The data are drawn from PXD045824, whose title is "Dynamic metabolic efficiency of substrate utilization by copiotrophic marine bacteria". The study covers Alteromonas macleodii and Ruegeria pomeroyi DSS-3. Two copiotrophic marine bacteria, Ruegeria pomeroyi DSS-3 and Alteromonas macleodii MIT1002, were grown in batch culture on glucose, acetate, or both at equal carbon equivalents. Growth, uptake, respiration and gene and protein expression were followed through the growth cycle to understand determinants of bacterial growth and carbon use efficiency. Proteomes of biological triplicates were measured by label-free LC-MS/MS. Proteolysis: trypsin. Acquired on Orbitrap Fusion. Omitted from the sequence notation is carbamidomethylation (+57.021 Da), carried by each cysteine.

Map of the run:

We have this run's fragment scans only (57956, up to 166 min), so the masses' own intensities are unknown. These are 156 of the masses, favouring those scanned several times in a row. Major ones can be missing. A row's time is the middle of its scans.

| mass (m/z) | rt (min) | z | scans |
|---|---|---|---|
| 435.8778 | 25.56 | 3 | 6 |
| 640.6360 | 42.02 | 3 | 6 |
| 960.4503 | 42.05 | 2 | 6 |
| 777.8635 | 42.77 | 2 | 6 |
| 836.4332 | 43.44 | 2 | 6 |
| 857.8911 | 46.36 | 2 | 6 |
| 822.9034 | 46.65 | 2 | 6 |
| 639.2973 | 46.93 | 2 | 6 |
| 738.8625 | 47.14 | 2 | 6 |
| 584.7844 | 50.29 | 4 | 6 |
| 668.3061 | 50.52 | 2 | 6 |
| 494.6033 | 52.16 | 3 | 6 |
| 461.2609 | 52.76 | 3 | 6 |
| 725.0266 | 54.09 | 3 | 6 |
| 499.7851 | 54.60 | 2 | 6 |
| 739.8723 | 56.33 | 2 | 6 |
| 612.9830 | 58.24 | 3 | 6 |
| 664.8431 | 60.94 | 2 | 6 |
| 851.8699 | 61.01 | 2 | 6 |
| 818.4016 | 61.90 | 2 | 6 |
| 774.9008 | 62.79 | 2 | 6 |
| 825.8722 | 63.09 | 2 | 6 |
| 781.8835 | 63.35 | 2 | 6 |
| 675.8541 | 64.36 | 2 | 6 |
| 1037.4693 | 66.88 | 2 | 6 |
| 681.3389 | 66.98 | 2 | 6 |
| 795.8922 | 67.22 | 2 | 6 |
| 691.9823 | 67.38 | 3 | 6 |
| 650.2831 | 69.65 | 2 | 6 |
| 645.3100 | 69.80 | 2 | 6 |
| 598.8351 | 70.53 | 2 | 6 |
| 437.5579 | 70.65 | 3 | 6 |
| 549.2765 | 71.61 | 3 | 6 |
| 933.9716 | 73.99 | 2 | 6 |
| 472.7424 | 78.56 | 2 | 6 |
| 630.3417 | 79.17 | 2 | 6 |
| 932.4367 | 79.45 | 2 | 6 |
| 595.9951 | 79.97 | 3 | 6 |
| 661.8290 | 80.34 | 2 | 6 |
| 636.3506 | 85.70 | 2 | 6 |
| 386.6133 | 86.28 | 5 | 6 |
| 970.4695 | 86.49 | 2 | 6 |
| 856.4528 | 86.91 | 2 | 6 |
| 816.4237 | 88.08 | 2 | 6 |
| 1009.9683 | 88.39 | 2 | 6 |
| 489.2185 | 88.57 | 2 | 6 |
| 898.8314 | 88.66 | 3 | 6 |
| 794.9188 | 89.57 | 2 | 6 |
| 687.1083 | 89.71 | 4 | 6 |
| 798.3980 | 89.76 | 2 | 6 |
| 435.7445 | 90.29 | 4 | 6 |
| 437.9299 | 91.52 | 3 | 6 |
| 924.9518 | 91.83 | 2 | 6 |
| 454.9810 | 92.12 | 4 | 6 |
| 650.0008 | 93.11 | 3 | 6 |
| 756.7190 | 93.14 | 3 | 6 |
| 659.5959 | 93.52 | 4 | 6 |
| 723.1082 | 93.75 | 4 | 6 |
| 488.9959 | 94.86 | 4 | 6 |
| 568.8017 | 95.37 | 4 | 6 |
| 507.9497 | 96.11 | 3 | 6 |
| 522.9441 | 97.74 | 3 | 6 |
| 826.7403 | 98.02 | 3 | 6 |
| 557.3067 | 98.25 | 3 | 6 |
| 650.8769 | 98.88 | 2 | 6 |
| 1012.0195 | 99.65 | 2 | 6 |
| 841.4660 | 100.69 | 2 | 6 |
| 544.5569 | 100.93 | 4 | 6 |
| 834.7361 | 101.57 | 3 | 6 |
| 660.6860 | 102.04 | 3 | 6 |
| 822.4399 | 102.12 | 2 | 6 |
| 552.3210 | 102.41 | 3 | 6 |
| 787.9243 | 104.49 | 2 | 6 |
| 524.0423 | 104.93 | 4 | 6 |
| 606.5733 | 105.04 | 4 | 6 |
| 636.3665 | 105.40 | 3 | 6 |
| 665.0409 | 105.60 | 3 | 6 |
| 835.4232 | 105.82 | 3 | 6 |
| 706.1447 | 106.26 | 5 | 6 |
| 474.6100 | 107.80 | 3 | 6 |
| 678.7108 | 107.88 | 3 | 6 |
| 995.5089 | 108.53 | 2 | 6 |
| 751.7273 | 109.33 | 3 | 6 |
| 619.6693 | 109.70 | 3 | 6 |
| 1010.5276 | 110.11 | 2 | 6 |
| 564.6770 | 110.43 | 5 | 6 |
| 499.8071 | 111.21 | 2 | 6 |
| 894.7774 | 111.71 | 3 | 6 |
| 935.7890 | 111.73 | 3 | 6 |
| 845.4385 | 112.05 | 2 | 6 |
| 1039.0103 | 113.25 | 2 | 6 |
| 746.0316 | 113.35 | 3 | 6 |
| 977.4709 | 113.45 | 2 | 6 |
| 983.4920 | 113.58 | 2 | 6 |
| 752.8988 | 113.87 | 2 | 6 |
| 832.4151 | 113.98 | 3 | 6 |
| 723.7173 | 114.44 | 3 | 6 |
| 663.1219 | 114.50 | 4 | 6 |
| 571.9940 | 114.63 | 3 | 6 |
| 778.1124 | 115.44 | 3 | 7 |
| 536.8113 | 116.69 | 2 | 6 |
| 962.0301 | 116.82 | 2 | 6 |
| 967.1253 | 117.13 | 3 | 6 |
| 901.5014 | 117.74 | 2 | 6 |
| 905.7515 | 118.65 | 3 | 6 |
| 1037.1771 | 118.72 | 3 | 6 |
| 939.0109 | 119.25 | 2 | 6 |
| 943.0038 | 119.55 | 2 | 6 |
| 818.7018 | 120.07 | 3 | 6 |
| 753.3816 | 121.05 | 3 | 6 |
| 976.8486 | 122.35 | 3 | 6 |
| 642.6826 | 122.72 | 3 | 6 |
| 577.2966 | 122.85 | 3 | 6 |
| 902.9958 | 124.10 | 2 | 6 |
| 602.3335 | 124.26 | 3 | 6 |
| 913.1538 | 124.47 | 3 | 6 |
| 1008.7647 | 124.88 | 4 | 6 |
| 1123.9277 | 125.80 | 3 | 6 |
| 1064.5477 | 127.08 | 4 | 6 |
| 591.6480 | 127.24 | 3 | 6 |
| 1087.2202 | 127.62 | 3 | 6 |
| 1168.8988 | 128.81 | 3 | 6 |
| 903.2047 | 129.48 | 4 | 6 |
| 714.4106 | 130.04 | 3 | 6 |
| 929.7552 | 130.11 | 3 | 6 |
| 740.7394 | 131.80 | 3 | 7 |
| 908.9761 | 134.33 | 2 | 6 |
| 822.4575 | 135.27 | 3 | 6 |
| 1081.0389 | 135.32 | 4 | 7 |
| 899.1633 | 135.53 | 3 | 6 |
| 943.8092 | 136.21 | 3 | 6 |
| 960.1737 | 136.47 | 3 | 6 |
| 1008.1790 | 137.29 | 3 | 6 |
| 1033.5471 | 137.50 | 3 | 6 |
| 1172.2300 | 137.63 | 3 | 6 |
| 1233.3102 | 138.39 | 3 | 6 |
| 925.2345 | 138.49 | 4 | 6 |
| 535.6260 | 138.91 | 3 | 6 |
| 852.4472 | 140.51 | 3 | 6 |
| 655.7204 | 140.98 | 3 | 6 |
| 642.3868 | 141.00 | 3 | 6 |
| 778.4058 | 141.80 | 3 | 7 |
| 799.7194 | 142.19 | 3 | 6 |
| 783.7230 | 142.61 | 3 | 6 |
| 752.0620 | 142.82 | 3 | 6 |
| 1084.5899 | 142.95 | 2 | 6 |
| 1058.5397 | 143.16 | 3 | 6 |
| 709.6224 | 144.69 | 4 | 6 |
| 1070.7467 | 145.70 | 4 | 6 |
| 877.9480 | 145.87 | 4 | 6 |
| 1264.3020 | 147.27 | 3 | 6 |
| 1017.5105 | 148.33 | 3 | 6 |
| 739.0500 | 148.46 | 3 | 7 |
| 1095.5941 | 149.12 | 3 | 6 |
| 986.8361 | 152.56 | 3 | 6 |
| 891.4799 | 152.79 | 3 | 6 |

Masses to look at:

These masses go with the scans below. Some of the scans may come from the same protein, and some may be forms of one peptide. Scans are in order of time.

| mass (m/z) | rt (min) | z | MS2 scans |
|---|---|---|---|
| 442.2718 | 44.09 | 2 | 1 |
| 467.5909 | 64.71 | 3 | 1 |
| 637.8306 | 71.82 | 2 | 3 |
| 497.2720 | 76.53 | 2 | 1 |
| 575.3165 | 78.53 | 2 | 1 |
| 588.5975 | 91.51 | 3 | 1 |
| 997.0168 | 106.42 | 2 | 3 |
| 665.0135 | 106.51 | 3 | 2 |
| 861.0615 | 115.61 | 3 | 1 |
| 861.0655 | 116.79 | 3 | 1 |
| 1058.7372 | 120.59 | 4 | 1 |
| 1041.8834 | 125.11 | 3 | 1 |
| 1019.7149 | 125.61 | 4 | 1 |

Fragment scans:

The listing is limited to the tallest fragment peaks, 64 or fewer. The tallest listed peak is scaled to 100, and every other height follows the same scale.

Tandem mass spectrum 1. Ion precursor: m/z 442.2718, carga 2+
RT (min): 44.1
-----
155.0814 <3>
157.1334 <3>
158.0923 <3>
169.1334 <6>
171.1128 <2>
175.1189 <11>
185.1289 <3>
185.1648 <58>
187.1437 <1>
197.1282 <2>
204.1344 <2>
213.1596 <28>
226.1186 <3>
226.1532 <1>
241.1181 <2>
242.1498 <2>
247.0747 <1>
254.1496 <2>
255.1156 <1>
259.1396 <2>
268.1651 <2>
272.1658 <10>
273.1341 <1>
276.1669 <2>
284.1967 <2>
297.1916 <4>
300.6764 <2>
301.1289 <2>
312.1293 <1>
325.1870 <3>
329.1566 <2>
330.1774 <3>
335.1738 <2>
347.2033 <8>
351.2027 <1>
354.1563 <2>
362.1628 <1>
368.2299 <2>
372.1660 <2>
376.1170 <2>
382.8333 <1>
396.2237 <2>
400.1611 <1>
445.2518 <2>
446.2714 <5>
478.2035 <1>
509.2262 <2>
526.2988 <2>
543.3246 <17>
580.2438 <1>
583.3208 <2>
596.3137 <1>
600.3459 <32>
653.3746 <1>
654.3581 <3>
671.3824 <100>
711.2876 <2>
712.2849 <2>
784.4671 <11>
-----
Interpretation: VLAGPVATR
Confidence in the match: firm
Competing matches: none found
From: CaiB/BaiF family protein (SPO0264, Q5LX44)
Assigned peaks:
-----
155.0814 <3> internal-GP
157.1334 <3> internal-LA-CO
158.0923 <3> y1-NH3
169.1334 <6> internal-PV-CO
171.1128 <2> internal-VA
175.1189 <11> y1
185.1289 <3> internal-LA
185.1648 <58> a2
187.1437 <1> ?
197.1282 <2> internal-PV
204.1344 <2> ?
213.1596 <28> b2
226.1186 <3> internal-AGP
226.1532 <1> ?
241.1181 <2> ?
242.1498 <2> internal-LAG
247.0747 <1> ?
254.1496 <2> internal-GPV
255.1156 <1> ?
259.1396 <2> y2-NH3
268.1651 <2> internal-PVA
272.1658 <10> y5^2
273.1341 <1> ?
276.1669 <2> y2
284.1967 <2> b3
297.1916 <4> ?
300.6764 <2> y6^2
301.1289 <2> ?
312.1293 <1> ?
325.1870 <3> internal-AGPV
329.1566 <2> ?
330.1774 <3> y3-NH3
335.1738 <2> ?
347.2033 <8> y3
351.2027 <1> ?
354.1563 <2> ?
362.1628 <1> ?
368.2299 <2> ?
372.1660 <2> ?
376.1170 <2> ?
382.8333 <1> ?
396.2237 <2> ?
400.1611 <1> ?
445.2518 <2> ?
446.2714 <5> y4
478.2035 <1> ?
509.2262 <2> ?
526.2988 <2> y5-NH3
543.3246 <17> y5
580.2438 <1> ?
583.3208 <2> y6-NH3
596.3137 <1> ?
600.3459 <32> y6
653.3746 <1> y7-H2O
654.3581 <3> y7-NH3
671.3824 <100> y7
711.2876 <2> ?
712.2849 <2> ?
784.4671 <11> y8
-----

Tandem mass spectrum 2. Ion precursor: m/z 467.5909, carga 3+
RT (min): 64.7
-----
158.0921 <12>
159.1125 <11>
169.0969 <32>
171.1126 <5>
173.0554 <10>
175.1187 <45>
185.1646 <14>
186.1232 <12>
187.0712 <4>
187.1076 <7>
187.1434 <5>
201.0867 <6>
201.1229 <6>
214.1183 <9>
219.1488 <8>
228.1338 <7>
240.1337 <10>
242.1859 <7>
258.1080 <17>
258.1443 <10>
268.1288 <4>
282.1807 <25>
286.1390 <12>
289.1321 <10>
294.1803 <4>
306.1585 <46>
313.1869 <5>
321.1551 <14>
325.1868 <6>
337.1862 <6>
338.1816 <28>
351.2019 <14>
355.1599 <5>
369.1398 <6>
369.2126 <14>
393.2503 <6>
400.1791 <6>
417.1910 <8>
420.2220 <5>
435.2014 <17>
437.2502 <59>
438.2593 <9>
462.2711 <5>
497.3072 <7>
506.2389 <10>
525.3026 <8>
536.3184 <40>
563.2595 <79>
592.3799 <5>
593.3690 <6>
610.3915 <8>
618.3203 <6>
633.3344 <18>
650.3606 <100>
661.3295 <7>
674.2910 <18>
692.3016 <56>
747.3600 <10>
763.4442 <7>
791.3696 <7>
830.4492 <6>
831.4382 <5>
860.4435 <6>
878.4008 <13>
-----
Interpretation: LKPALSVEGAEMR
Confidence in the match: firm
Competing matches: none found
From: CaiB/BaiF family protein (SPO0264, Q5LX44)
Assigned peaks:
-----
158.0921 <12> y1-NH3
159.1125 <11> ?
169.0969 <32> ?
171.1126 <5> ?
173.0554 <10> ?
175.1187 <45> y1
185.1646 <14> ?
186.1232 <12> ?
187.0712 <4> ?
187.1076 <7> ?
187.1434 <5> ?
201.0867 <6> ?
201.1229 <6> ?
214.1183 <9> ?
219.1488 <8> ?
228.1338 <7> ?
240.1337 <10> ?
242.1859 <7> b2
258.1080 <17> internal-EGA
258.1443 <10> ?
268.1288 <4> internal-VEG-H2O
282.1807 <25> internal-PAL
286.1390 <12> internal-VEG
289.1321 <10> y2-NH3
294.1803 <4> ?
306.1585 <46> y2
313.1869 <5> ?
321.1551 <14> ?
325.1868 <6> ?
337.1862 <6> ?
338.1816 <28> ?
351.2019 <14> ?
355.1599 <5> ?
369.1398 <6> ?
369.2126 <14> internal-PALS
393.2503 <6> b4-NH3
400.1791 <6> ?
417.1910 <8> y3-H2O
420.2220 <5> ?
435.2014 <17> y3
437.2502 <59> ?
438.2593 <9> ?
462.2711 <5> ?
497.3072 <7> ?
506.2389 <10> y4
525.3026 <8> ?
536.3184 <40> ?
563.2595 <79> y5
592.3799 <5> b6-H2O
593.3690 <6> b6-NH3
610.3915 <8> b6
618.3203 <6> ?
633.3344 <18> ?
650.3606 <100> ?
661.3295 <7> ?
674.2910 <18> y6-H2O
692.3016 <56> y6
747.3600 <10> ?
763.4442 <7> ?
791.3696 <7> y7
830.4492 <6> ?
831.4382 <5> ?
860.4435 <6> ?
878.4008 <13> y8
-----

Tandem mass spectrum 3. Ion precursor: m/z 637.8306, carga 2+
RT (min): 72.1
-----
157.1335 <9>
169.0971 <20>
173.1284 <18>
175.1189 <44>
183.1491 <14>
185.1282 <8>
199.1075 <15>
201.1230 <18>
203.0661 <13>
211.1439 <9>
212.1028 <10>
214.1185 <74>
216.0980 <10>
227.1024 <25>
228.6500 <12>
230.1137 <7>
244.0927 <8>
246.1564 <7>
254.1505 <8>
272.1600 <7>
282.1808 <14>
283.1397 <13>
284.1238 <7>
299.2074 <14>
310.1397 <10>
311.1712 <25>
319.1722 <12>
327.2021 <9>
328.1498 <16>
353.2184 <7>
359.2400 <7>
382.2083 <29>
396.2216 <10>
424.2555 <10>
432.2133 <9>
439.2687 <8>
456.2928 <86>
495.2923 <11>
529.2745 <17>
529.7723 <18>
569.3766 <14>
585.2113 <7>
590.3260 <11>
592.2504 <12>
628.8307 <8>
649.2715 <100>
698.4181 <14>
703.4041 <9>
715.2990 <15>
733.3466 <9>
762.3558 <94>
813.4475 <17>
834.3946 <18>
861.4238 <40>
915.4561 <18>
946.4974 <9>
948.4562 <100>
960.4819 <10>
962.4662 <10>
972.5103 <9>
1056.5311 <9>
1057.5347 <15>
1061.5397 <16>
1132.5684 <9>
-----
Interpretation: AAALSVLGCGAER
Confidence in the match: firm
Competing matches: none found
From: CaiB/BaiF family protein (SPO0264, Q5LX44)
Assigned peaks:
-----
157.1335 <9> internal-AL-CO
169.0971 <20> ?
173.1284 <18> internal-LS-CO
175.1189 <44> y1
183.1491 <14> ?
185.1282 <8> internal-AL
199.1075 <15> ?
201.1230 <18> internal-LS
203.0661 <13> ?
211.1439 <9> ?
212.1028 <10> ?
214.1185 <74> b3
216.0980 <10> ?
227.1024 <25> ?
228.6500 <12> ?
230.1137 <7> ?
244.0927 <8> ?
246.1564 <7> ?
254.1505 <8> internal-ALS-H2O
272.1600 <7> internal-ALS
282.1808 <14> ?
283.1397 <13> ?
284.1238 <7> ?
299.2074 <14> a4
310.1397 <10> ?
311.1712 <25> ?
319.1722 <12> ?
327.2021 <9> b4
328.1498 <16> ?
353.2184 <7> ?
359.2400 <7> ?
382.2083 <29> ?
396.2216 <10> b5-H2O
424.2555 <10> ?
432.2133 <9> ?
439.2687 <8> ?
456.2928 <86> ?
495.2923 <11> b6-H2O
529.2745 <17> ?
529.7723 <18> ?
569.3766 <14> ?
585.2113 <7> ?
590.3260 <11> ?
592.2504 <12> y5
628.8307 <8> ?
649.2715 <100> y6
698.4181 <14> ?
703.4041 <9> ?
715.2990 <15> ?
733.3466 <9> ?
762.3558 <94> y7
813.4475 <17> ?
834.3946 <18> ?
861.4238 <40> y8
915.4561 <18> ?
946.4974 <9> ?
948.4562 <100> y9
960.4819 <10> ?
962.4662 <10> ?
972.5103 <9> ?
1056.5311 <9> ?
1057.5347 <15> ?
1061.5397 <16> y10
1132.5684 <9> y11
-----

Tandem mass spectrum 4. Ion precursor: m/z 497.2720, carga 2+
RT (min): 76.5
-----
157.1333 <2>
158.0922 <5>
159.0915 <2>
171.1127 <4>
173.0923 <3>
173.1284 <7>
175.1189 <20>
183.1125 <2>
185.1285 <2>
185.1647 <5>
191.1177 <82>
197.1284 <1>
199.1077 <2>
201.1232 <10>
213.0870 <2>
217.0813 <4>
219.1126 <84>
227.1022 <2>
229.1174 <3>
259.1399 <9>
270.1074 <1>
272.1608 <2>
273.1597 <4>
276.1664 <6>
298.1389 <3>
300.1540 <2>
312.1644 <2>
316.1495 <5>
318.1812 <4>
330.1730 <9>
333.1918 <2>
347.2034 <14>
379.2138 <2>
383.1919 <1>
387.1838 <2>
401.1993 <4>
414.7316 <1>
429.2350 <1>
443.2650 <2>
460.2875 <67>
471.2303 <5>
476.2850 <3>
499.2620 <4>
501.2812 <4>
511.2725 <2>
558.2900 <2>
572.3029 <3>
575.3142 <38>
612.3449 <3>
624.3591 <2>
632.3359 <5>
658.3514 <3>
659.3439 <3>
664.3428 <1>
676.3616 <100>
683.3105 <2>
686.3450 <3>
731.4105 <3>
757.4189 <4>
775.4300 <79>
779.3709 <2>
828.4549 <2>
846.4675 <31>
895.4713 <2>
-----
Interpretation: FAVTDLATR
Confidence in the match: firm
Competing matches: none found
From: CaiB/BaiF family protein (SPO0264, Q5LX44)
Assigned peaks:
-----
157.1333 <2> internal-LA-CO
158.0922 <5> y1-NH3
159.0915 <2> ?
171.1127 <4> internal-AV
173.0923 <3> internal-AT
173.1284 <7> internal-VT-CO
175.1189 <20> y1
183.1125 <2> internal-VT-H2O
185.1285 <2> internal-LA
185.1647 <5> ?
191.1177 <82> a2
197.1284 <1> ?
199.1077 <2> ?
201.1232 <10> internal-VT
213.0870 <2> ?
217.0813 <4> internal-TD
219.1126 <84> b2
227.1022 <2> ?
229.1174 <3> internal-DL
259.1399 <9> y2-NH3
270.1074 <1> ?
272.1608 <2> internal-AVT
273.1597 <4> ?
276.1664 <6> y2
298.1389 <3> internal-VTD-H2O
300.1540 <2> internal-DLA
312.1644 <2> ?
316.1495 <5> internal-VTD
318.1812 <4> b3
330.1730 <9> y3-NH3
333.1918 <2> ?
347.2034 <14> y3
379.2138 <2> y7-H2O^2
383.1919 <1> ?
387.1838 <2> internal-AVTD
401.1993 <4> ?
414.7316 <1> y8-H2O^2
429.2350 <1> internal-VTDL
443.2650 <2> y4-NH3
460.2875 <67> y4
471.2303 <5> ?
476.2850 <3> ?
499.2620 <4> ?
501.2812 <4> ?
511.2725 <2> ?
558.2900 <2> y5-NH3
572.3029 <3> ?
575.3142 <38> y5
612.3449 <3> ?
624.3591 <2> ?
632.3359 <5> ?
658.3514 <3> y6-H2O
659.3439 <3> ?
664.3428 <1> ?
676.3616 <100> y6
683.3105 <2> ?
686.3450 <3> ?
731.4105 <3> ?
757.4189 <4> y7-H2O
775.4300 <79> y7
779.3709 <2> ?
828.4549 <2> y8-H2O
846.4675 <31> y8
895.4713 <2> ?
-----
Likely interfering peptide: VIDYPAWK [z=2] - y2 (333.1918); y4 (501.2812); b6 (659.3439); y5 (664.3428); y6 (779.3709)

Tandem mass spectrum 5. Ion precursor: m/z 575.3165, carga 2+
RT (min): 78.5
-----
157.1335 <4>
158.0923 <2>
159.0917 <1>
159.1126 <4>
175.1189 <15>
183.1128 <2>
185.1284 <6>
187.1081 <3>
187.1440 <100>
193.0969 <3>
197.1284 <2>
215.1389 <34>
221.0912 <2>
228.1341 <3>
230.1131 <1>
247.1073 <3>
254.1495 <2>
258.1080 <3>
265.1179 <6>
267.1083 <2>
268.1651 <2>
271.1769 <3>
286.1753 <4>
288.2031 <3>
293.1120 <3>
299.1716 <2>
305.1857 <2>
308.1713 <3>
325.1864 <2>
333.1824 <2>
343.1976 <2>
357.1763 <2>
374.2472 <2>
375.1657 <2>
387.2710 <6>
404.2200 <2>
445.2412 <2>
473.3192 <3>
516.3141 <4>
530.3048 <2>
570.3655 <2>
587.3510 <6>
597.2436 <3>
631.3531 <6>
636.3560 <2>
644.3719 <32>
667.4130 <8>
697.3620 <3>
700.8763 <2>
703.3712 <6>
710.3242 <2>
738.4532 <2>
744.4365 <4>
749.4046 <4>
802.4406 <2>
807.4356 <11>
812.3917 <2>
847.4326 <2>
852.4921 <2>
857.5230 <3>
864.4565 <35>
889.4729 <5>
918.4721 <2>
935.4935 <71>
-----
Interpretation: TLAGYGAEVLR
Confidence in the match: firm
Competing matches: none found
From: CaiB/BaiF family protein (SPO0264, Q5LX44)
Assigned peaks:
-----
157.1335 <4> internal-LA-CO
158.0923 <2> y1-NH3
159.0917 <1> ?
159.1126 <4> ?
175.1189 <15> y1
183.1128 <2> ?
185.1284 <6> internal-LA
187.1081 <3> ?
187.1440 <100> a2
193.0969 <3> internal-GY-CO
197.1284 <2> b2-H2O
215.1389 <34> b2
221.0912 <2> internal-GY
228.1341 <3> ?
230.1131 <1> ?
247.1073 <3> ?
254.1495 <2> ?
258.1080 <3> internal-GAE
265.1179 <6> ?
267.1083 <2> ?
268.1651 <2> b3-H2O
271.1769 <3> y2-NH3
286.1753 <4> b3
288.2031 <3> y2
293.1120 <3> ?
299.1716 <2> ?
305.1857 <2> ?
308.1713 <3> ?
325.1864 <2> b4-H2O
333.1824 <2> ?
343.1976 <2> b4
357.1763 <2> internal-GAEV
374.2472 <2> ?
375.1657 <2> ?
387.2710 <6> y3
404.2200 <2> y7^2
445.2412 <2> ?
473.3192 <3> ?
516.3141 <4> y4
530.3048 <2> ?
570.3655 <2> ?
587.3510 <6> y5
597.2436 <3> ?
631.3531 <6> ?
636.3560 <2> ?
644.3719 <32> y6
667.4130 <8> ?
697.3620 <3> ?
700.8763 <2> ?
703.3712 <6> ?
710.3242 <2> ?
738.4532 <2> ?
744.4365 <4> ?
749.4046 <4> ?
802.4406 <2> ?
807.4356 <11> y7
812.3917 <2> ?
847.4326 <2> y8-NH3
852.4921 <2> ?
857.5230 <3> ?
864.4565 <35> y8
889.4729 <5> ?
918.4721 <2> y9-NH3
935.4935 <71> y9
-----
Likely interfering peptide: VAHECILDTRPLNDEGGVSVDDVAKR [z=5] - b3 (308.1713); y4 (473.3192); b5 (597.2436); y6 (703.3712); b6 (710.3242); y7 (802.4406); y8 (889.4729)

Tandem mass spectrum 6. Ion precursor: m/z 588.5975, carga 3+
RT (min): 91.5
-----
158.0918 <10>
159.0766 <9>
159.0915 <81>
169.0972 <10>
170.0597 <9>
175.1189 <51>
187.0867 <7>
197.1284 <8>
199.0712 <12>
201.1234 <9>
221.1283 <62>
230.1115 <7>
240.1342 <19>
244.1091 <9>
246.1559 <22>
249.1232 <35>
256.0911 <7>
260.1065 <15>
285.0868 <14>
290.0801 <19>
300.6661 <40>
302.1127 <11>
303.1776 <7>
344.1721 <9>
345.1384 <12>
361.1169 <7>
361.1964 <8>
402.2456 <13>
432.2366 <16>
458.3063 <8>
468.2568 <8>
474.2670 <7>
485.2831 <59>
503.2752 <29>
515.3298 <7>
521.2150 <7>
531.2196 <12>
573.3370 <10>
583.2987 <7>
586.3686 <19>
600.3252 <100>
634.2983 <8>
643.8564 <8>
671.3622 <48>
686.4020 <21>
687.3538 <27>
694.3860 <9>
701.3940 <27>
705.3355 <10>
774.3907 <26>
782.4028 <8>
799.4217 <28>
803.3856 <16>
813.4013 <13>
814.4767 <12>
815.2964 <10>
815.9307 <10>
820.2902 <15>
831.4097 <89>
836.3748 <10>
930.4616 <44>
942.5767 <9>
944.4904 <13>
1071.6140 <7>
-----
Interpretation: WDSAACELGSSPAAWR
Confidence in the match: firm
Competing matches: none found
From: CaiB/BaiF family protein (SPO0264, Q5LX44)
Assigned peaks:
-----
158.0918 <10> y1-NH3
159.0766 <9> internal-SA
159.0915 <81> imm(W)
169.0972 <10> internal-PA
170.0597 <9> ?
175.1189 <51> y1
187.0867 <7> ?
197.1284 <8> ?
199.0712 <12> ?
201.1234 <9> ?
221.1283 <62> ?
230.1115 <7> internal-SAA
240.1342 <19> internal-PAA
244.1091 <9> ?
246.1559 <22> ?
249.1232 <35> ?
256.0911 <7> ?
260.1065 <15> ?
285.0868 <14> ?
290.0801 <19> internal-CE
300.6661 <40> y5^2
302.1127 <11> b2
303.1776 <7> ?
344.1721 <9> y2-NH3
345.1384 <12> internal-DSAA
361.1169 <7> internal-ACE
361.1964 <8> y2
402.2456 <13> ?
432.2366 <16> y3
458.3063 <8> ?
468.2568 <8> ?
474.2670 <7> ?
485.2831 <59> ?
503.2752 <29> y4
515.3298 <7> ?
521.2150 <7> ?
531.2196 <12> b5
573.3370 <10> ?
583.2987 <7> y5-NH3
586.3686 <19> ?
600.3252 <100> y5
634.2983 <8> ?
643.8564 <8> ?
671.3622 <48> ?
686.4020 <21> ?
687.3538 <27> y6
694.3860 <9> ?
701.3940 <27> ?
705.3355 <10> ?
774.3907 <26> y7
782.4028 <8> ?
799.4217 <28> ?
803.3856 <16> ?
813.4013 <13> y8-H2O
814.4767 <12> ?
815.2964 <10> ?
815.9307 <10> ?
820.2902 <15> b7
831.4097 <89> y8
836.3748 <10> ?
930.4616 <44> ?
942.5767 <9> ?
944.4904 <13> y9
1071.6140 <7> ?
-----
Likely interfering peptide: MGWTSQEKLDAIVQR [z=3] - y2 (303.1776); y3 (402.2456); y4 (515.3298); y5 (586.3686); y6 (701.3940); y7 (814.4767); y8 (942.5767); y9 (1071.6140)

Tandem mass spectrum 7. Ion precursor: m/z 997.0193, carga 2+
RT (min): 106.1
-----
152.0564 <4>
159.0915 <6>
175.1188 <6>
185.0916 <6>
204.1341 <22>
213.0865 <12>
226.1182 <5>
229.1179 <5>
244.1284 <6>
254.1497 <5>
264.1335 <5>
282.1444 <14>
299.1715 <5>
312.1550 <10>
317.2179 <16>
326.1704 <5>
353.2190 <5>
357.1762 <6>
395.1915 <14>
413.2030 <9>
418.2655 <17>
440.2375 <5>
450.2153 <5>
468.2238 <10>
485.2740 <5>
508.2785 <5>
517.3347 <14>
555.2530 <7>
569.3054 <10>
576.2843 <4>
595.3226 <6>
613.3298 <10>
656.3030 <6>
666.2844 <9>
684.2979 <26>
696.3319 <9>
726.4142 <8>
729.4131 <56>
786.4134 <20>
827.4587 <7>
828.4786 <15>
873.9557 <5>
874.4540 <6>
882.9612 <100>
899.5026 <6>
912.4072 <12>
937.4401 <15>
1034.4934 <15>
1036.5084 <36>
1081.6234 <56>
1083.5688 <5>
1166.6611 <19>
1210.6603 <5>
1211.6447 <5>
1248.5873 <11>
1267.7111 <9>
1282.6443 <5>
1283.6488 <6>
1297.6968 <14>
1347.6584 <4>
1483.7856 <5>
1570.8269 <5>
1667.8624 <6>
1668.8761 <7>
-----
Interpretation: IDPPSWSEPGVVPDVTLGK
Confidence in the match: firm
Competing matches: none found
From: CaiB/BaiF family protein (SPO0264, Q5LX44)
Assigned peaks:
-----
152.0564 <4> ?
159.0915 <6> imm(W)
175.1188 <6> ?
185.0916 <6> internal-PS
204.1341 <22> y2
213.0865 <12> internal-DP
226.1182 <5> ?
229.1179 <5> b2
244.1284 <6> ?
254.1497 <5> internal-PGV
264.1335 <5> internal-PPS-H2O
282.1444 <14> internal-PPS
299.1715 <5> ?
312.1550 <10> internal-VPD
317.2179 <16> y3
326.1704 <5> b3
353.2190 <5> internal-PGVV
357.1762 <6> ?
395.1915 <14> ?
413.2030 <9> internal-PDVT
418.2655 <17> y4
440.2375 <5> ?
450.2153 <5> ?
468.2238 <10> internal-PPSW
485.2740 <5> ?
508.2785 <5> ?
517.3347 <14> y5
555.2530 <7> internal-PPSWS
569.3054 <10> ?
576.2843 <4> ?
595.3226 <6> ?
613.3298 <10> ?
656.3030 <6> ?
666.2844 <9> ?
684.2979 <26> internal-PPSWSE
696.3319 <9> b6
726.4142 <8> ?
729.4131 <56> y7
786.4134 <20> ?
827.4587 <7> ?
828.4786 <15> y8
873.9557 <5> y17-H2O^2
874.4540 <6> y17-NH3^2
882.9612 <100> y17^2
899.5026 <6> ?
912.4072 <12> b8
937.4401 <15> ?
1034.4934 <15> ?
1036.5084 <36> ?
1081.6234 <56> y11
1083.5688 <5> ?
1166.6611 <19> ?
1210.6603 <5> y12
1211.6447 <5> ?
1248.5873 <11> ?
1267.7111 <9> ?
1282.6443 <5> ?
1283.6488 <6> ?
1297.6968 <14> y13
1347.6584 <4> ?
1483.7856 <5> y14
1570.8269 <5> ?
1667.8624 <6> y16
1668.8761 <7> y16+i
-----
Likely interfering peptide: AGIDKQITPGILPIENWK [z=2] - b4 (357.1762); b5 (485.2740); b6 (613.3298); b7 (726.4142); y6 (786.4134); b8 (827.4587); y7 (899.5026); y10 (1166.6611); y11 (1267.7111)

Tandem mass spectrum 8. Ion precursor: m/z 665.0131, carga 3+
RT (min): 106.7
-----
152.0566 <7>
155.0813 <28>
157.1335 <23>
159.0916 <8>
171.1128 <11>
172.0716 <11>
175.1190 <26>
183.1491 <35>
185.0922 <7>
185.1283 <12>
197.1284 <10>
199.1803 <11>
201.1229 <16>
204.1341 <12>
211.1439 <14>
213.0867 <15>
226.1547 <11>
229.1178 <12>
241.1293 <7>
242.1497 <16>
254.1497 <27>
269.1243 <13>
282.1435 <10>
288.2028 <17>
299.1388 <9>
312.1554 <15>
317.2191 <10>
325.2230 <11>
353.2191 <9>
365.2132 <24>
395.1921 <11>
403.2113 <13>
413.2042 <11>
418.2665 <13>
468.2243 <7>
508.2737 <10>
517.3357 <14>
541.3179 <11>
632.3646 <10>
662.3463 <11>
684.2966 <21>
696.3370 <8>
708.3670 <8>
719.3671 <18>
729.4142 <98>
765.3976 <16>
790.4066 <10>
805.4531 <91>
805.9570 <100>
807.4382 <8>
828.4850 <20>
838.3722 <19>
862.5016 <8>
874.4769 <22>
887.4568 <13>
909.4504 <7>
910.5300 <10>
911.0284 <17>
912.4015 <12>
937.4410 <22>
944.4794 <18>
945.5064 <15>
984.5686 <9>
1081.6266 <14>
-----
The same neutral mass as scan 7, at another charge. Recurring here: scan 7's b6, y2, y3, y4, y5, y7, y8 and y11.
Interpretation: IDPPSWSEPGVVPDVTLGK
Confidence in the match: firm
Competing matches: none found
From: CaiB/BaiF family protein (SPO0264, Q5LX44)
Assigned peaks:
-----
152.0566 <7> ?
155.0813 <28> ?
157.1335 <23> ?
159.0916 <8> imm(W)
171.1128 <11> ?
172.0716 <11> ?
175.1190 <26> ?
183.1491 <35> ?
185.0922 <7> ?
185.1283 <12> ?
197.1284 <10> ?
199.1803 <11> ?
201.1229 <16> a2
204.1341 <12> y2
211.1439 <14> ?
213.0867 <15> ?
226.1547 <11> ?
229.1178 <12> b2
241.1293 <7> ?
242.1497 <16> ?
254.1497 <27> internal-PGV
269.1243 <13> ?
282.1435 <10> internal-PPS
288.2028 <17> ?
299.1388 <9> ?
312.1554 <15> internal-VPD
317.2191 <10> y3
325.2230 <11> ?
353.2191 <9> internal-PGVV
365.2132 <24> y7^2
395.1921 <11> ?
403.2113 <13> ?
413.2042 <11> internal-PDVT
418.2665 <13> y4
468.2243 <7> internal-PPSW
508.2737 <10> ?
517.3357 <14> y5
541.3179 <11> y11^2
632.3646 <10> y6
662.3463 <11> ?
684.2966 <21> internal-PPSWSE
696.3370 <8> b6
708.3670 <8> ?
719.3671 <18> ?
729.4142 <98> y7
765.3976 <16> ?
790.4066 <10> ?
805.4531 <91> ?
805.9570 <100> ?
807.4382 <8> ?
828.4850 <20> y8
838.3722 <19> ?
862.5016 <8> ?
874.4769 <22> ?
887.4568 <13> ?
909.4504 <7> ?
910.5300 <10> y9-NH3
911.0284 <17> ?
912.4015 <12> ?
937.4410 <22> ?
944.4794 <18> ?
945.5064 <15> ?
984.5686 <9> y10
1081.6266 <14> y11
-----

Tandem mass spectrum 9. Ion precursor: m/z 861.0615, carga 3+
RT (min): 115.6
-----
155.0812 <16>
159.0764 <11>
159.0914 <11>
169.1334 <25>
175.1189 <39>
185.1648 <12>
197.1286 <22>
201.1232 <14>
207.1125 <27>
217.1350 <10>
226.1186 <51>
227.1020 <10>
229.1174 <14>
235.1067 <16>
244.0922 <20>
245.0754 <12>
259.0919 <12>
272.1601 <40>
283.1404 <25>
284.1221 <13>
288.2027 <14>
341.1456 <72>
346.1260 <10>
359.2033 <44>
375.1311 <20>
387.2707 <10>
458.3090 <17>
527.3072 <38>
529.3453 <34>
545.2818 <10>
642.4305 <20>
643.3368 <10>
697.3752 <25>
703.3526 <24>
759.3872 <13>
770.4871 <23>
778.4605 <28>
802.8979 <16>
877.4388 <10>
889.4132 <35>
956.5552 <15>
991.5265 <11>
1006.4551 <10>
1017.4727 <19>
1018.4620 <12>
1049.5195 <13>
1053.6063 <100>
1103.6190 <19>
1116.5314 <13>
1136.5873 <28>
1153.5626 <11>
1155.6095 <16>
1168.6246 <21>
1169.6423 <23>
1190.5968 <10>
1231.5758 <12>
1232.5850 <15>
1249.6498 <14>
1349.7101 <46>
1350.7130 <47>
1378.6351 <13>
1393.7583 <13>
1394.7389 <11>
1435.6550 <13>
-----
Interpretation: MDQIASAFGPQGFDVQGEGTWPSR
Confidence in the match: firm
Competing matches: none found
From: CaiB/BaiF family protein (SPO0264, Q5LX44)
Assigned peaks:
-----
155.0812 <16> ?
159.0764 <11> ?
159.0914 <11> imm(W)
169.1334 <25> ?
175.1189 <39> y1
185.1648 <12> ?
197.1286 <22> ?
201.1232 <14> ?
207.1125 <27> ?
217.1350 <10> ?
226.1186 <51> ?
227.1020 <10> ?
229.1174 <14> ?
235.1067 <16> ?
244.0922 <20> ?
245.0754 <12> ?
259.0919 <12> ?
272.1601 <40> ?
283.1404 <25> ?
284.1221 <13> ?
288.2027 <14> ?
341.1456 <72> ?
346.1260 <10> ?
359.2033 <44> y3
375.1311 <20> b3
387.2707 <10> ?
458.3090 <17> ?
527.3072 <38> ?
529.3453 <34> ?
545.2818 <10> y4
642.4305 <20> ?
643.3368 <10> ?
697.3752 <25> ?
703.3526 <24> y6
759.3872 <13> ?
770.4871 <23> ?
778.4605 <28> ?
802.8979 <16> ?
877.4388 <10> ?
889.4132 <35> y8
956.5552 <15> ?
991.5265 <11> ?
1006.4551 <10> ?
1017.4727 <19> y9
1018.4620 <12> b10
1049.5195 <13> ?
1053.6063 <100> ?
1103.6190 <19> ?
1116.5314 <13> y10
1136.5873 <28> ?
1153.5626 <11> ?
1155.6095 <16> ?
1168.6246 <21> ?
1169.6423 <23> ?
1190.5968 <10> ?
1231.5758 <12> y11
1232.5850 <15> y11+i
1249.6498 <14> ?
1349.7101 <46> ?
1350.7130 <47> ?
1378.6351 <13> y12
1393.7583 <13> ?
1394.7389 <11> ?
1435.6550 <13> y13
-----
Likely interfering peptide: AYEDETDESFPQDPGEQLAAVLR [z=3] - b2 (235.1067); y2 (288.2027); y3 (387.2707); y4 (458.3090); y5 (529.3453); y6 (642.4305); y7 (770.4871); y9 (956.5552); y10 (1053.6063); y11 (1168.6246)

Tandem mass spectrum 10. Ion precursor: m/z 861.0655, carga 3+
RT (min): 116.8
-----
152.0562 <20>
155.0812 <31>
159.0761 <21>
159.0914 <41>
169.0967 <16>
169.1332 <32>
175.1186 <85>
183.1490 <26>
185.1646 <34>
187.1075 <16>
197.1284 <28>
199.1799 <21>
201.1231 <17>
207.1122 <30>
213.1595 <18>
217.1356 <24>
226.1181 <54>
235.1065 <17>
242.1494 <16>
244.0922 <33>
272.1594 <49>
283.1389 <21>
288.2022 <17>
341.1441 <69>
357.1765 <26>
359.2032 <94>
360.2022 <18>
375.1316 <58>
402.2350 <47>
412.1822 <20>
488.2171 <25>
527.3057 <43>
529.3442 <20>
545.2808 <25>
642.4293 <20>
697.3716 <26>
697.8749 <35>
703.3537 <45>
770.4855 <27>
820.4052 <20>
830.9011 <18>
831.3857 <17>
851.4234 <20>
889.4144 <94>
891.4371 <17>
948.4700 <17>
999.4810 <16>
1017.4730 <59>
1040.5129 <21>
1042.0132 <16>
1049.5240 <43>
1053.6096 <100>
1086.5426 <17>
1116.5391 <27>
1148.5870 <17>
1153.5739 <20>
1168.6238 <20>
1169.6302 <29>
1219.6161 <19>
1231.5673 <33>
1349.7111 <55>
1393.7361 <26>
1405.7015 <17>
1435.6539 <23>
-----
The same precursor as scan 9. The peaks in common include scan 9's y3, y4, y6, y8, y9, y10, y11 and y13.
Interpretation: MDQIASAFGPQGFDVQGEGTWPSR
Confidence in the match: firm
Competing matches: none found
From: CaiB/BaiF family protein (SPO0264, Q5LX44)
Assigned peaks:
-----
152.0562 <20> ?
155.0812 <31> ?
159.0761 <21> ?
159.0914 <41> imm(W)
169.0967 <16> ?
169.1332 <32> ?
175.1186 <85> y1
183.1490 <26> ?
185.1646 <34> ?
187.1075 <16> ?
197.1284 <28> ?
199.1799 <21> ?
201.1231 <17> ?
207.1122 <30> ?
213.1595 <18> ?
217.1356 <24> ?
226.1181 <54> ?
235.1065 <17> ?
242.1494 <16> ?
244.0922 <33> internal-GEG
272.1594 <49> internal-IAS
283.1389 <21> internal-GPQ
288.2022 <17> ?
341.1441 <69> ?
357.1765 <26> internal-DQI
359.2032 <94> y3
360.2022 <18> ?
375.1316 <58> b3
402.2350 <47> ?
412.1822 <20> ?
488.2171 <25> b4
527.3057 <43> ?
529.3442 <20> ?
545.2808 <25> y4
642.4293 <20> ?
697.3716 <26> ?
697.8749 <35> ?
703.3537 <45> y6
770.4855 <27> ?
820.4052 <20> ?
830.9011 <18> ?
831.3857 <17> ?
851.4234 <20> ?
889.4144 <94> y8
891.4371 <17> ?
948.4700 <17> ?
999.4810 <16> ?
1017.4730 <59> y9
1040.5129 <21> ?
1042.0132 <16> ?
1049.5240 <43> ?
1053.6096 <100> ?
1086.5426 <17> ?
1116.5391 <27> y10
1148.5870 <17> ?
1153.5739 <20> ?
1168.6238 <20> ?
1169.6302 <29> ?
1219.6161 <19> ?
1231.5673 <33> y11
1349.7111 <55> ?
1393.7361 <26> ?
1405.7015 <17> ?
1435.6539 <23> y13
-----
Likely interfering peptide: AYEDETDESFPQDPGEQLAAVLR [z=3] - b2 (235.1065); y2 (288.2022); y5 (529.3442); y6 (642.4293); y7 (770.4855); y10 (1053.6096); y11 (1168.6238); y13 (1393.7361)

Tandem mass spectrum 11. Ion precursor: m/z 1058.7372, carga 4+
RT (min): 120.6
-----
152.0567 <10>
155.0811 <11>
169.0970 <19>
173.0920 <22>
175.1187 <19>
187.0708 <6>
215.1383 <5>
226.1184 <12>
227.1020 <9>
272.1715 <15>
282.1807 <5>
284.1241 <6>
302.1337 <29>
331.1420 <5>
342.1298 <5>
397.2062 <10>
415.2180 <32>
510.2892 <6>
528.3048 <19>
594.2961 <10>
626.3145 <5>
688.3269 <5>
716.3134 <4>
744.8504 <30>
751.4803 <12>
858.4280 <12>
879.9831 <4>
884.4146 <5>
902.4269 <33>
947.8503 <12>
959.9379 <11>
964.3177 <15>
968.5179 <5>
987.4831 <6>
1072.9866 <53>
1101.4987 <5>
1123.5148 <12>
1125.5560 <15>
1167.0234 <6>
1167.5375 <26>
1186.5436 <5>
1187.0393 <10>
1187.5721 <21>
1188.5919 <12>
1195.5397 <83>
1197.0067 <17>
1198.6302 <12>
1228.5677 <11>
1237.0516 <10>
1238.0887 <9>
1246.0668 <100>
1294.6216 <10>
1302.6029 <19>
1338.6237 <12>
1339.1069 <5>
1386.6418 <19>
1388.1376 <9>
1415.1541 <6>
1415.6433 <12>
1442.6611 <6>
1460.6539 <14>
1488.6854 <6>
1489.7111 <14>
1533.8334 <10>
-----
Interpretation: TAELLCGLETGEEGPAITGSTPEDLSDWDEQTSWGPARR
Confidence in the match: firm
Competing matches: none found
From: CaiB/BaiF family protein (SPO0264, Q5LX44)
Assigned peaks:
-----
152.0567 <10> ?
155.0811 <11> b2-H2O
169.0970 <19> internal-PA
173.0920 <22> b2
175.1187 <19> y1
187.0708 <6> internal-GE
215.1383 <5> internal-IT
226.1184 <12> internal-GPA
227.1020 <9> internal-PE
272.1715 <15> ?
282.1807 <5> internal-PAI
284.1241 <6> b3-H2O
302.1337 <29> b3
331.1420 <5> internal-LCG
342.1298 <5> internal-PED
397.2062 <10> b4-H2O
415.2180 <32> b4
510.2892 <6> b5-H2O
528.3048 <19> b5
594.2961 <10> y10^2
626.3145 <5> ?
688.3269 <5> b6
716.3134 <4> ?
744.8504 <30> y12^2
751.4803 <12> ?
858.4280 <12> b8
879.9831 <4> ?
884.4146 <5> ?
902.4269 <33> y15^2
947.8503 <12> ?
959.9379 <11> y16^2
964.3177 <15> ?
968.5179 <5> ?
987.4831 <6> b9
1072.9866 <53> y18^2
1101.4987 <5> ?
1123.5148 <12> y19^2
1125.5560 <15> ?
1167.0234 <6> y20^2
1167.5375 <26> ?
1186.5436 <5> y21-H2O^2
1187.0393 <10> y21-NH3^2
1187.5721 <21> y10
1188.5919 <12> ?
1195.5397 <83> y21^2
1197.0067 <17> ?
1198.6302 <12> ?
1228.5677 <11> ?
1237.0516 <10> y22-H2O^2
1238.0887 <9> ?
1246.0668 <100> y22^2
1294.6216 <10> ?
1302.6029 <19> y11
1338.6237 <12> ?
1339.1069 <5> ?
1386.6418 <19> y25^2
1388.1376 <9> ?
1415.1541 <6> y26^2
1415.6433 <12> ?
1442.6611 <6> b14-H2O
1460.6539 <14> b14
1488.6854 <6> y12
1489.7111 <14> ?
1533.8334 <10> ?
-----

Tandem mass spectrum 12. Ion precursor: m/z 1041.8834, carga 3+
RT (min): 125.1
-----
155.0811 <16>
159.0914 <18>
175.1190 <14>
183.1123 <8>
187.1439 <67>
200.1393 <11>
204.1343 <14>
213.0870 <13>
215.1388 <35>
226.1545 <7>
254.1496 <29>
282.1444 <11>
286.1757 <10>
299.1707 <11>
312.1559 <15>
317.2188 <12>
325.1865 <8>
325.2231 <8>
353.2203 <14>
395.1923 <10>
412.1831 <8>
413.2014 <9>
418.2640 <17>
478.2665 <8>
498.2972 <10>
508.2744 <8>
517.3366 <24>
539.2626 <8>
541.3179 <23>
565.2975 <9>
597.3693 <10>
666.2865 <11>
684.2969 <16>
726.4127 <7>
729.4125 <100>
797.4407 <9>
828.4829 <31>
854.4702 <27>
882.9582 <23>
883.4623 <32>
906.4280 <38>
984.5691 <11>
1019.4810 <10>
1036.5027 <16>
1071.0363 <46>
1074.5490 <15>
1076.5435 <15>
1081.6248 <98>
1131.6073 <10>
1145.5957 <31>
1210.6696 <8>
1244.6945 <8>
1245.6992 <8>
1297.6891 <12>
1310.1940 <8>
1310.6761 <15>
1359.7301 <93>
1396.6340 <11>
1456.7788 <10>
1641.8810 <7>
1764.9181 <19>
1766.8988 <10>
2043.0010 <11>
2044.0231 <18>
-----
Compared with scan 7, this peptide measures about 1130.60 Da heavier. Recurring here: that scan's y4, y5, y7, y8, y11, y12, y13 and y17^2. Shifted by that mass: that scan's b2 to 1359.7301 (b13 here), b3 to 1456.7788 (b14 here), b8 to 2043.0010 (b19 here).
Interpretation: TLAGYGAEVLRIDPPSWSEPGVVPDVTLGK
Confidence in the match: firm
Competing matches: none found
From: CaiB/BaiF family protein (SPO0264, Q5LX44)
Assigned peaks:
-----
155.0811 <16> internal-PG
159.0914 <18> imm(W)
175.1190 <14> ?
183.1123 <8> ?
187.1439 <67> a2
200.1393 <11> ?
204.1343 <14> y2
213.0870 <13> internal-DP
215.1388 <35> b2
226.1545 <7> ?
254.1496 <29> internal-PGV
282.1444 <11> internal-PPS
286.1757 <10> b3
299.1707 <11> ?
312.1559 <15> internal-VPD
317.2188 <12> y3
325.1865 <8> b4-H2O
325.2231 <8> ?
353.2203 <14> internal-PGVV
395.1923 <10> ?
412.1831 <8> ?
413.2014 <9> internal-PDVT
418.2640 <17> y4
478.2665 <8> ?
498.2972 <10> ?
508.2744 <8> ?
517.3366 <24> y5
539.2626 <8> ?
541.3179 <23> y11^2
565.2975 <9> internal-PGVVPD
597.3693 <10> ?
666.2865 <11> ?
684.2969 <16> internal-PPSWSE
726.4127 <7> ?
729.4125 <100> y7
797.4407 <9> ?
828.4829 <31> y8
854.4702 <27> ?
882.9582 <23> y17^2
883.4623 <32> y17^2+i
906.4280 <38> ?
984.5691 <11> y10
1019.4810 <10> ?
1036.5027 <16> ?
1071.0363 <46> ?
1074.5490 <15> ?
1076.5435 <15> ?
1081.6248 <98> y11
1131.6073 <10> b11
1145.5957 <31> ?
1210.6696 <8> y12
1244.6945 <8> b12
1245.6992 <8> b12+i
1297.6891 <12> y13
1310.1940 <8> ?
1310.6761 <15> ?
1359.7301 <93> b13
1396.6340 <11> ?
1456.7788 <10> b14
1641.8810 <7> ?
1764.9181 <19> y17
1766.8988 <10> ?
2043.0010 <11> b19
2044.0231 <18> ?
-----

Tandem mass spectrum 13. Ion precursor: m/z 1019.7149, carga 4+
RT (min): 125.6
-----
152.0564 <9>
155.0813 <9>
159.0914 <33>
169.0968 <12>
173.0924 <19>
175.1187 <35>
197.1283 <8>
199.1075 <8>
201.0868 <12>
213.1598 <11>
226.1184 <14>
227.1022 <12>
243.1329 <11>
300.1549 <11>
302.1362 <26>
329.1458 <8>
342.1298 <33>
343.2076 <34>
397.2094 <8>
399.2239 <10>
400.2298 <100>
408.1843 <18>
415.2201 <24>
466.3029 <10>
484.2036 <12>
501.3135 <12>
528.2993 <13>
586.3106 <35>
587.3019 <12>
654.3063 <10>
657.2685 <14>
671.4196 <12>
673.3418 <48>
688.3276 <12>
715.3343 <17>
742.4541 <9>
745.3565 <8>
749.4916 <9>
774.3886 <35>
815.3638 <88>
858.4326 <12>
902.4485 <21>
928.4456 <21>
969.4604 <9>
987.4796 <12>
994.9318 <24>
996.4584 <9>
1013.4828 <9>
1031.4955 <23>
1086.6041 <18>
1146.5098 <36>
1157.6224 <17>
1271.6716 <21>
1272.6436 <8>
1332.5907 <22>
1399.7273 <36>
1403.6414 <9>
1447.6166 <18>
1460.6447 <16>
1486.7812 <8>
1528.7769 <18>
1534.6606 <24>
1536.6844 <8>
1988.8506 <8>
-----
Against scan 11, this peptide measures about 156.09 Da lighter. The peaks in common include that scan's b3, b4, b5, b6, b8, b9, b14 and y1. Shifted by that mass, divided by the ion's charge: scan 11's y10 to 1031.4955 (y9 here), y11 to 1146.5098 (y10 here), y12 to 1332.5907 (y11 here), y18^2 to 994.9318 (y17^2 here).
Interpretation: TAELLCGLETGEEGPAITGSTPEDLSDWDEQTSWGPAR
Confidence in the match: firm
Competing matches: none found
From: CaiB/BaiF family protein (SPO0264, Q5LX44)
Assigned peaks:
-----
152.0564 <9> ?
155.0813 <9> b2-H2O
159.0914 <33> imm(W)
169.0968 <12> internal-PA
173.0924 <19> b2
175.1187 <35> y1
197.1283 <8> ?
199.1075 <8> internal-TP
201.0868 <12> internal-AE
213.1598 <11> ?
226.1184 <14> internal-GPA
227.1022 <12> internal-PE
243.1329 <11> internal-EL
300.1549 <11> internal-GLE
302.1362 <26> b3
329.1458 <8> ?
342.1298 <33> internal-PED
343.2076 <34> y3
397.2094 <8> b4-H2O
399.2239 <10> ?
400.2298 <100> y4
408.1843 <18> ?
415.2201 <24> b4
466.3029 <10> ?
484.2036 <12> ?
501.3135 <12> ?
528.2993 <13> b5
586.3106 <35> y5
587.3019 <12> ?
654.3063 <10> ?
657.2685 <14> internal-PEDLSD
671.4196 <12> ?
673.3418 <48> y6
688.3276 <12> b6
715.3343 <17> ?
742.4541 <9> ?
745.3565 <8> b7
749.4916 <9> ?
774.3886 <35> y7
815.3638 <88> y14-H2O^2
858.4326 <12> b8
902.4485 <21> y8
928.4456 <21> ?
969.4604 <9> b9-H2O
987.4796 <12> b9
994.9318 <24> y17^2
996.4584 <9> ?
1013.4828 <9> y9-H2O
1031.4955 <23> y9
1086.6041 <18> ?
1146.5098 <36> y10
1157.6224 <17> ?
1271.6716 <21> ?
1272.6436 <8> ?
1332.5907 <22> y11
1399.7273 <36> ?
1403.6414 <9> b13
1447.6166 <18> y12
1460.6447 <16> b14
1486.7812 <8> ?
1528.7769 <18> ?
1534.6606 <24> y13
1536.6844 <8> y29-NH3^2
1988.8506 <8> y17
-----
Likely interfering peptide: VLADLEGANADQTAGINIVR [z=2] - b2 (213.1598); b4 (399.2239); y4 (501.3135); y6 (671.4196); y7 (742.4541); y11 (1157.6224); y12 (1271.6716); y14 (1399.7273); y15 (1528.7769)

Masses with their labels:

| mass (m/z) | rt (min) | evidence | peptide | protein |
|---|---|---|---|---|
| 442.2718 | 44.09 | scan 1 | VLAGPVATR | CaiB/BaiF family protein (Q5LX44) |
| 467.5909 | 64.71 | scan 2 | LKPALSVEGAEMR | CaiB/BaiF family protein (Q5LX44) |
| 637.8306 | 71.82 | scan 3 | AAALSVLGCGAER | CaiB/BaiF family protein (Q5LX44) |
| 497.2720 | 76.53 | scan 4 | FAVTDLATR | CaiB/BaiF family protein (Q5LX44) |
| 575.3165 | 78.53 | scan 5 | TLAGYGAEVLR | CaiB/BaiF family protein (Q5LX44) |
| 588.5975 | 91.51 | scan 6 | WDSAACELGSSPAAWR | CaiB/BaiF family protein (Q5LX44) |
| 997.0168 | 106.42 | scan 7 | IDPPSWSEPGVVPDVTLGK | CaiB/BaiF family protein (Q5LX44) |
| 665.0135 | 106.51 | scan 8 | IDPPSWSEPGVVPDVTLGK | CaiB/BaiF family protein (Q5LX44) |
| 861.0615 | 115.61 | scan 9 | MDQIASAFGPQGFDVQGEGTWPSR | CaiB/BaiF family protein (Q5LX44) |
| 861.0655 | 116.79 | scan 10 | MDQIASAFGPQGFDVQGEGTWPSR | CaiB/BaiF family protein (Q5LX44) |
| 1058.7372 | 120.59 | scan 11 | TAELLCGLETGEEGPAITGSTPEDLSDWDEQTSWGPARR | CaiB/BaiF family protein (Q5LX44) |
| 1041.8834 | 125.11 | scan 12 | TLAGYGAEVLRIDPPSWSEPGVVPDVTLGK | CaiB/BaiF family protein (Q5LX44) |
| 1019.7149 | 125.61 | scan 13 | TAELLCGLETGEEGPAITGSTPEDLSDWDEQTSWGPAR | CaiB/BaiF family protein (Q5LX44) |

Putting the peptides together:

- Scans 1, 2, 3, 4, 5, 6, 7, 8, 9, 10, 11, 12 and 13: 11 peptides of CaiB/BaiF family protein (SPO0264, Q5LX44). These scans cover residues 1-33, 108-120, 201-239 and 376-443 of its 443 residues.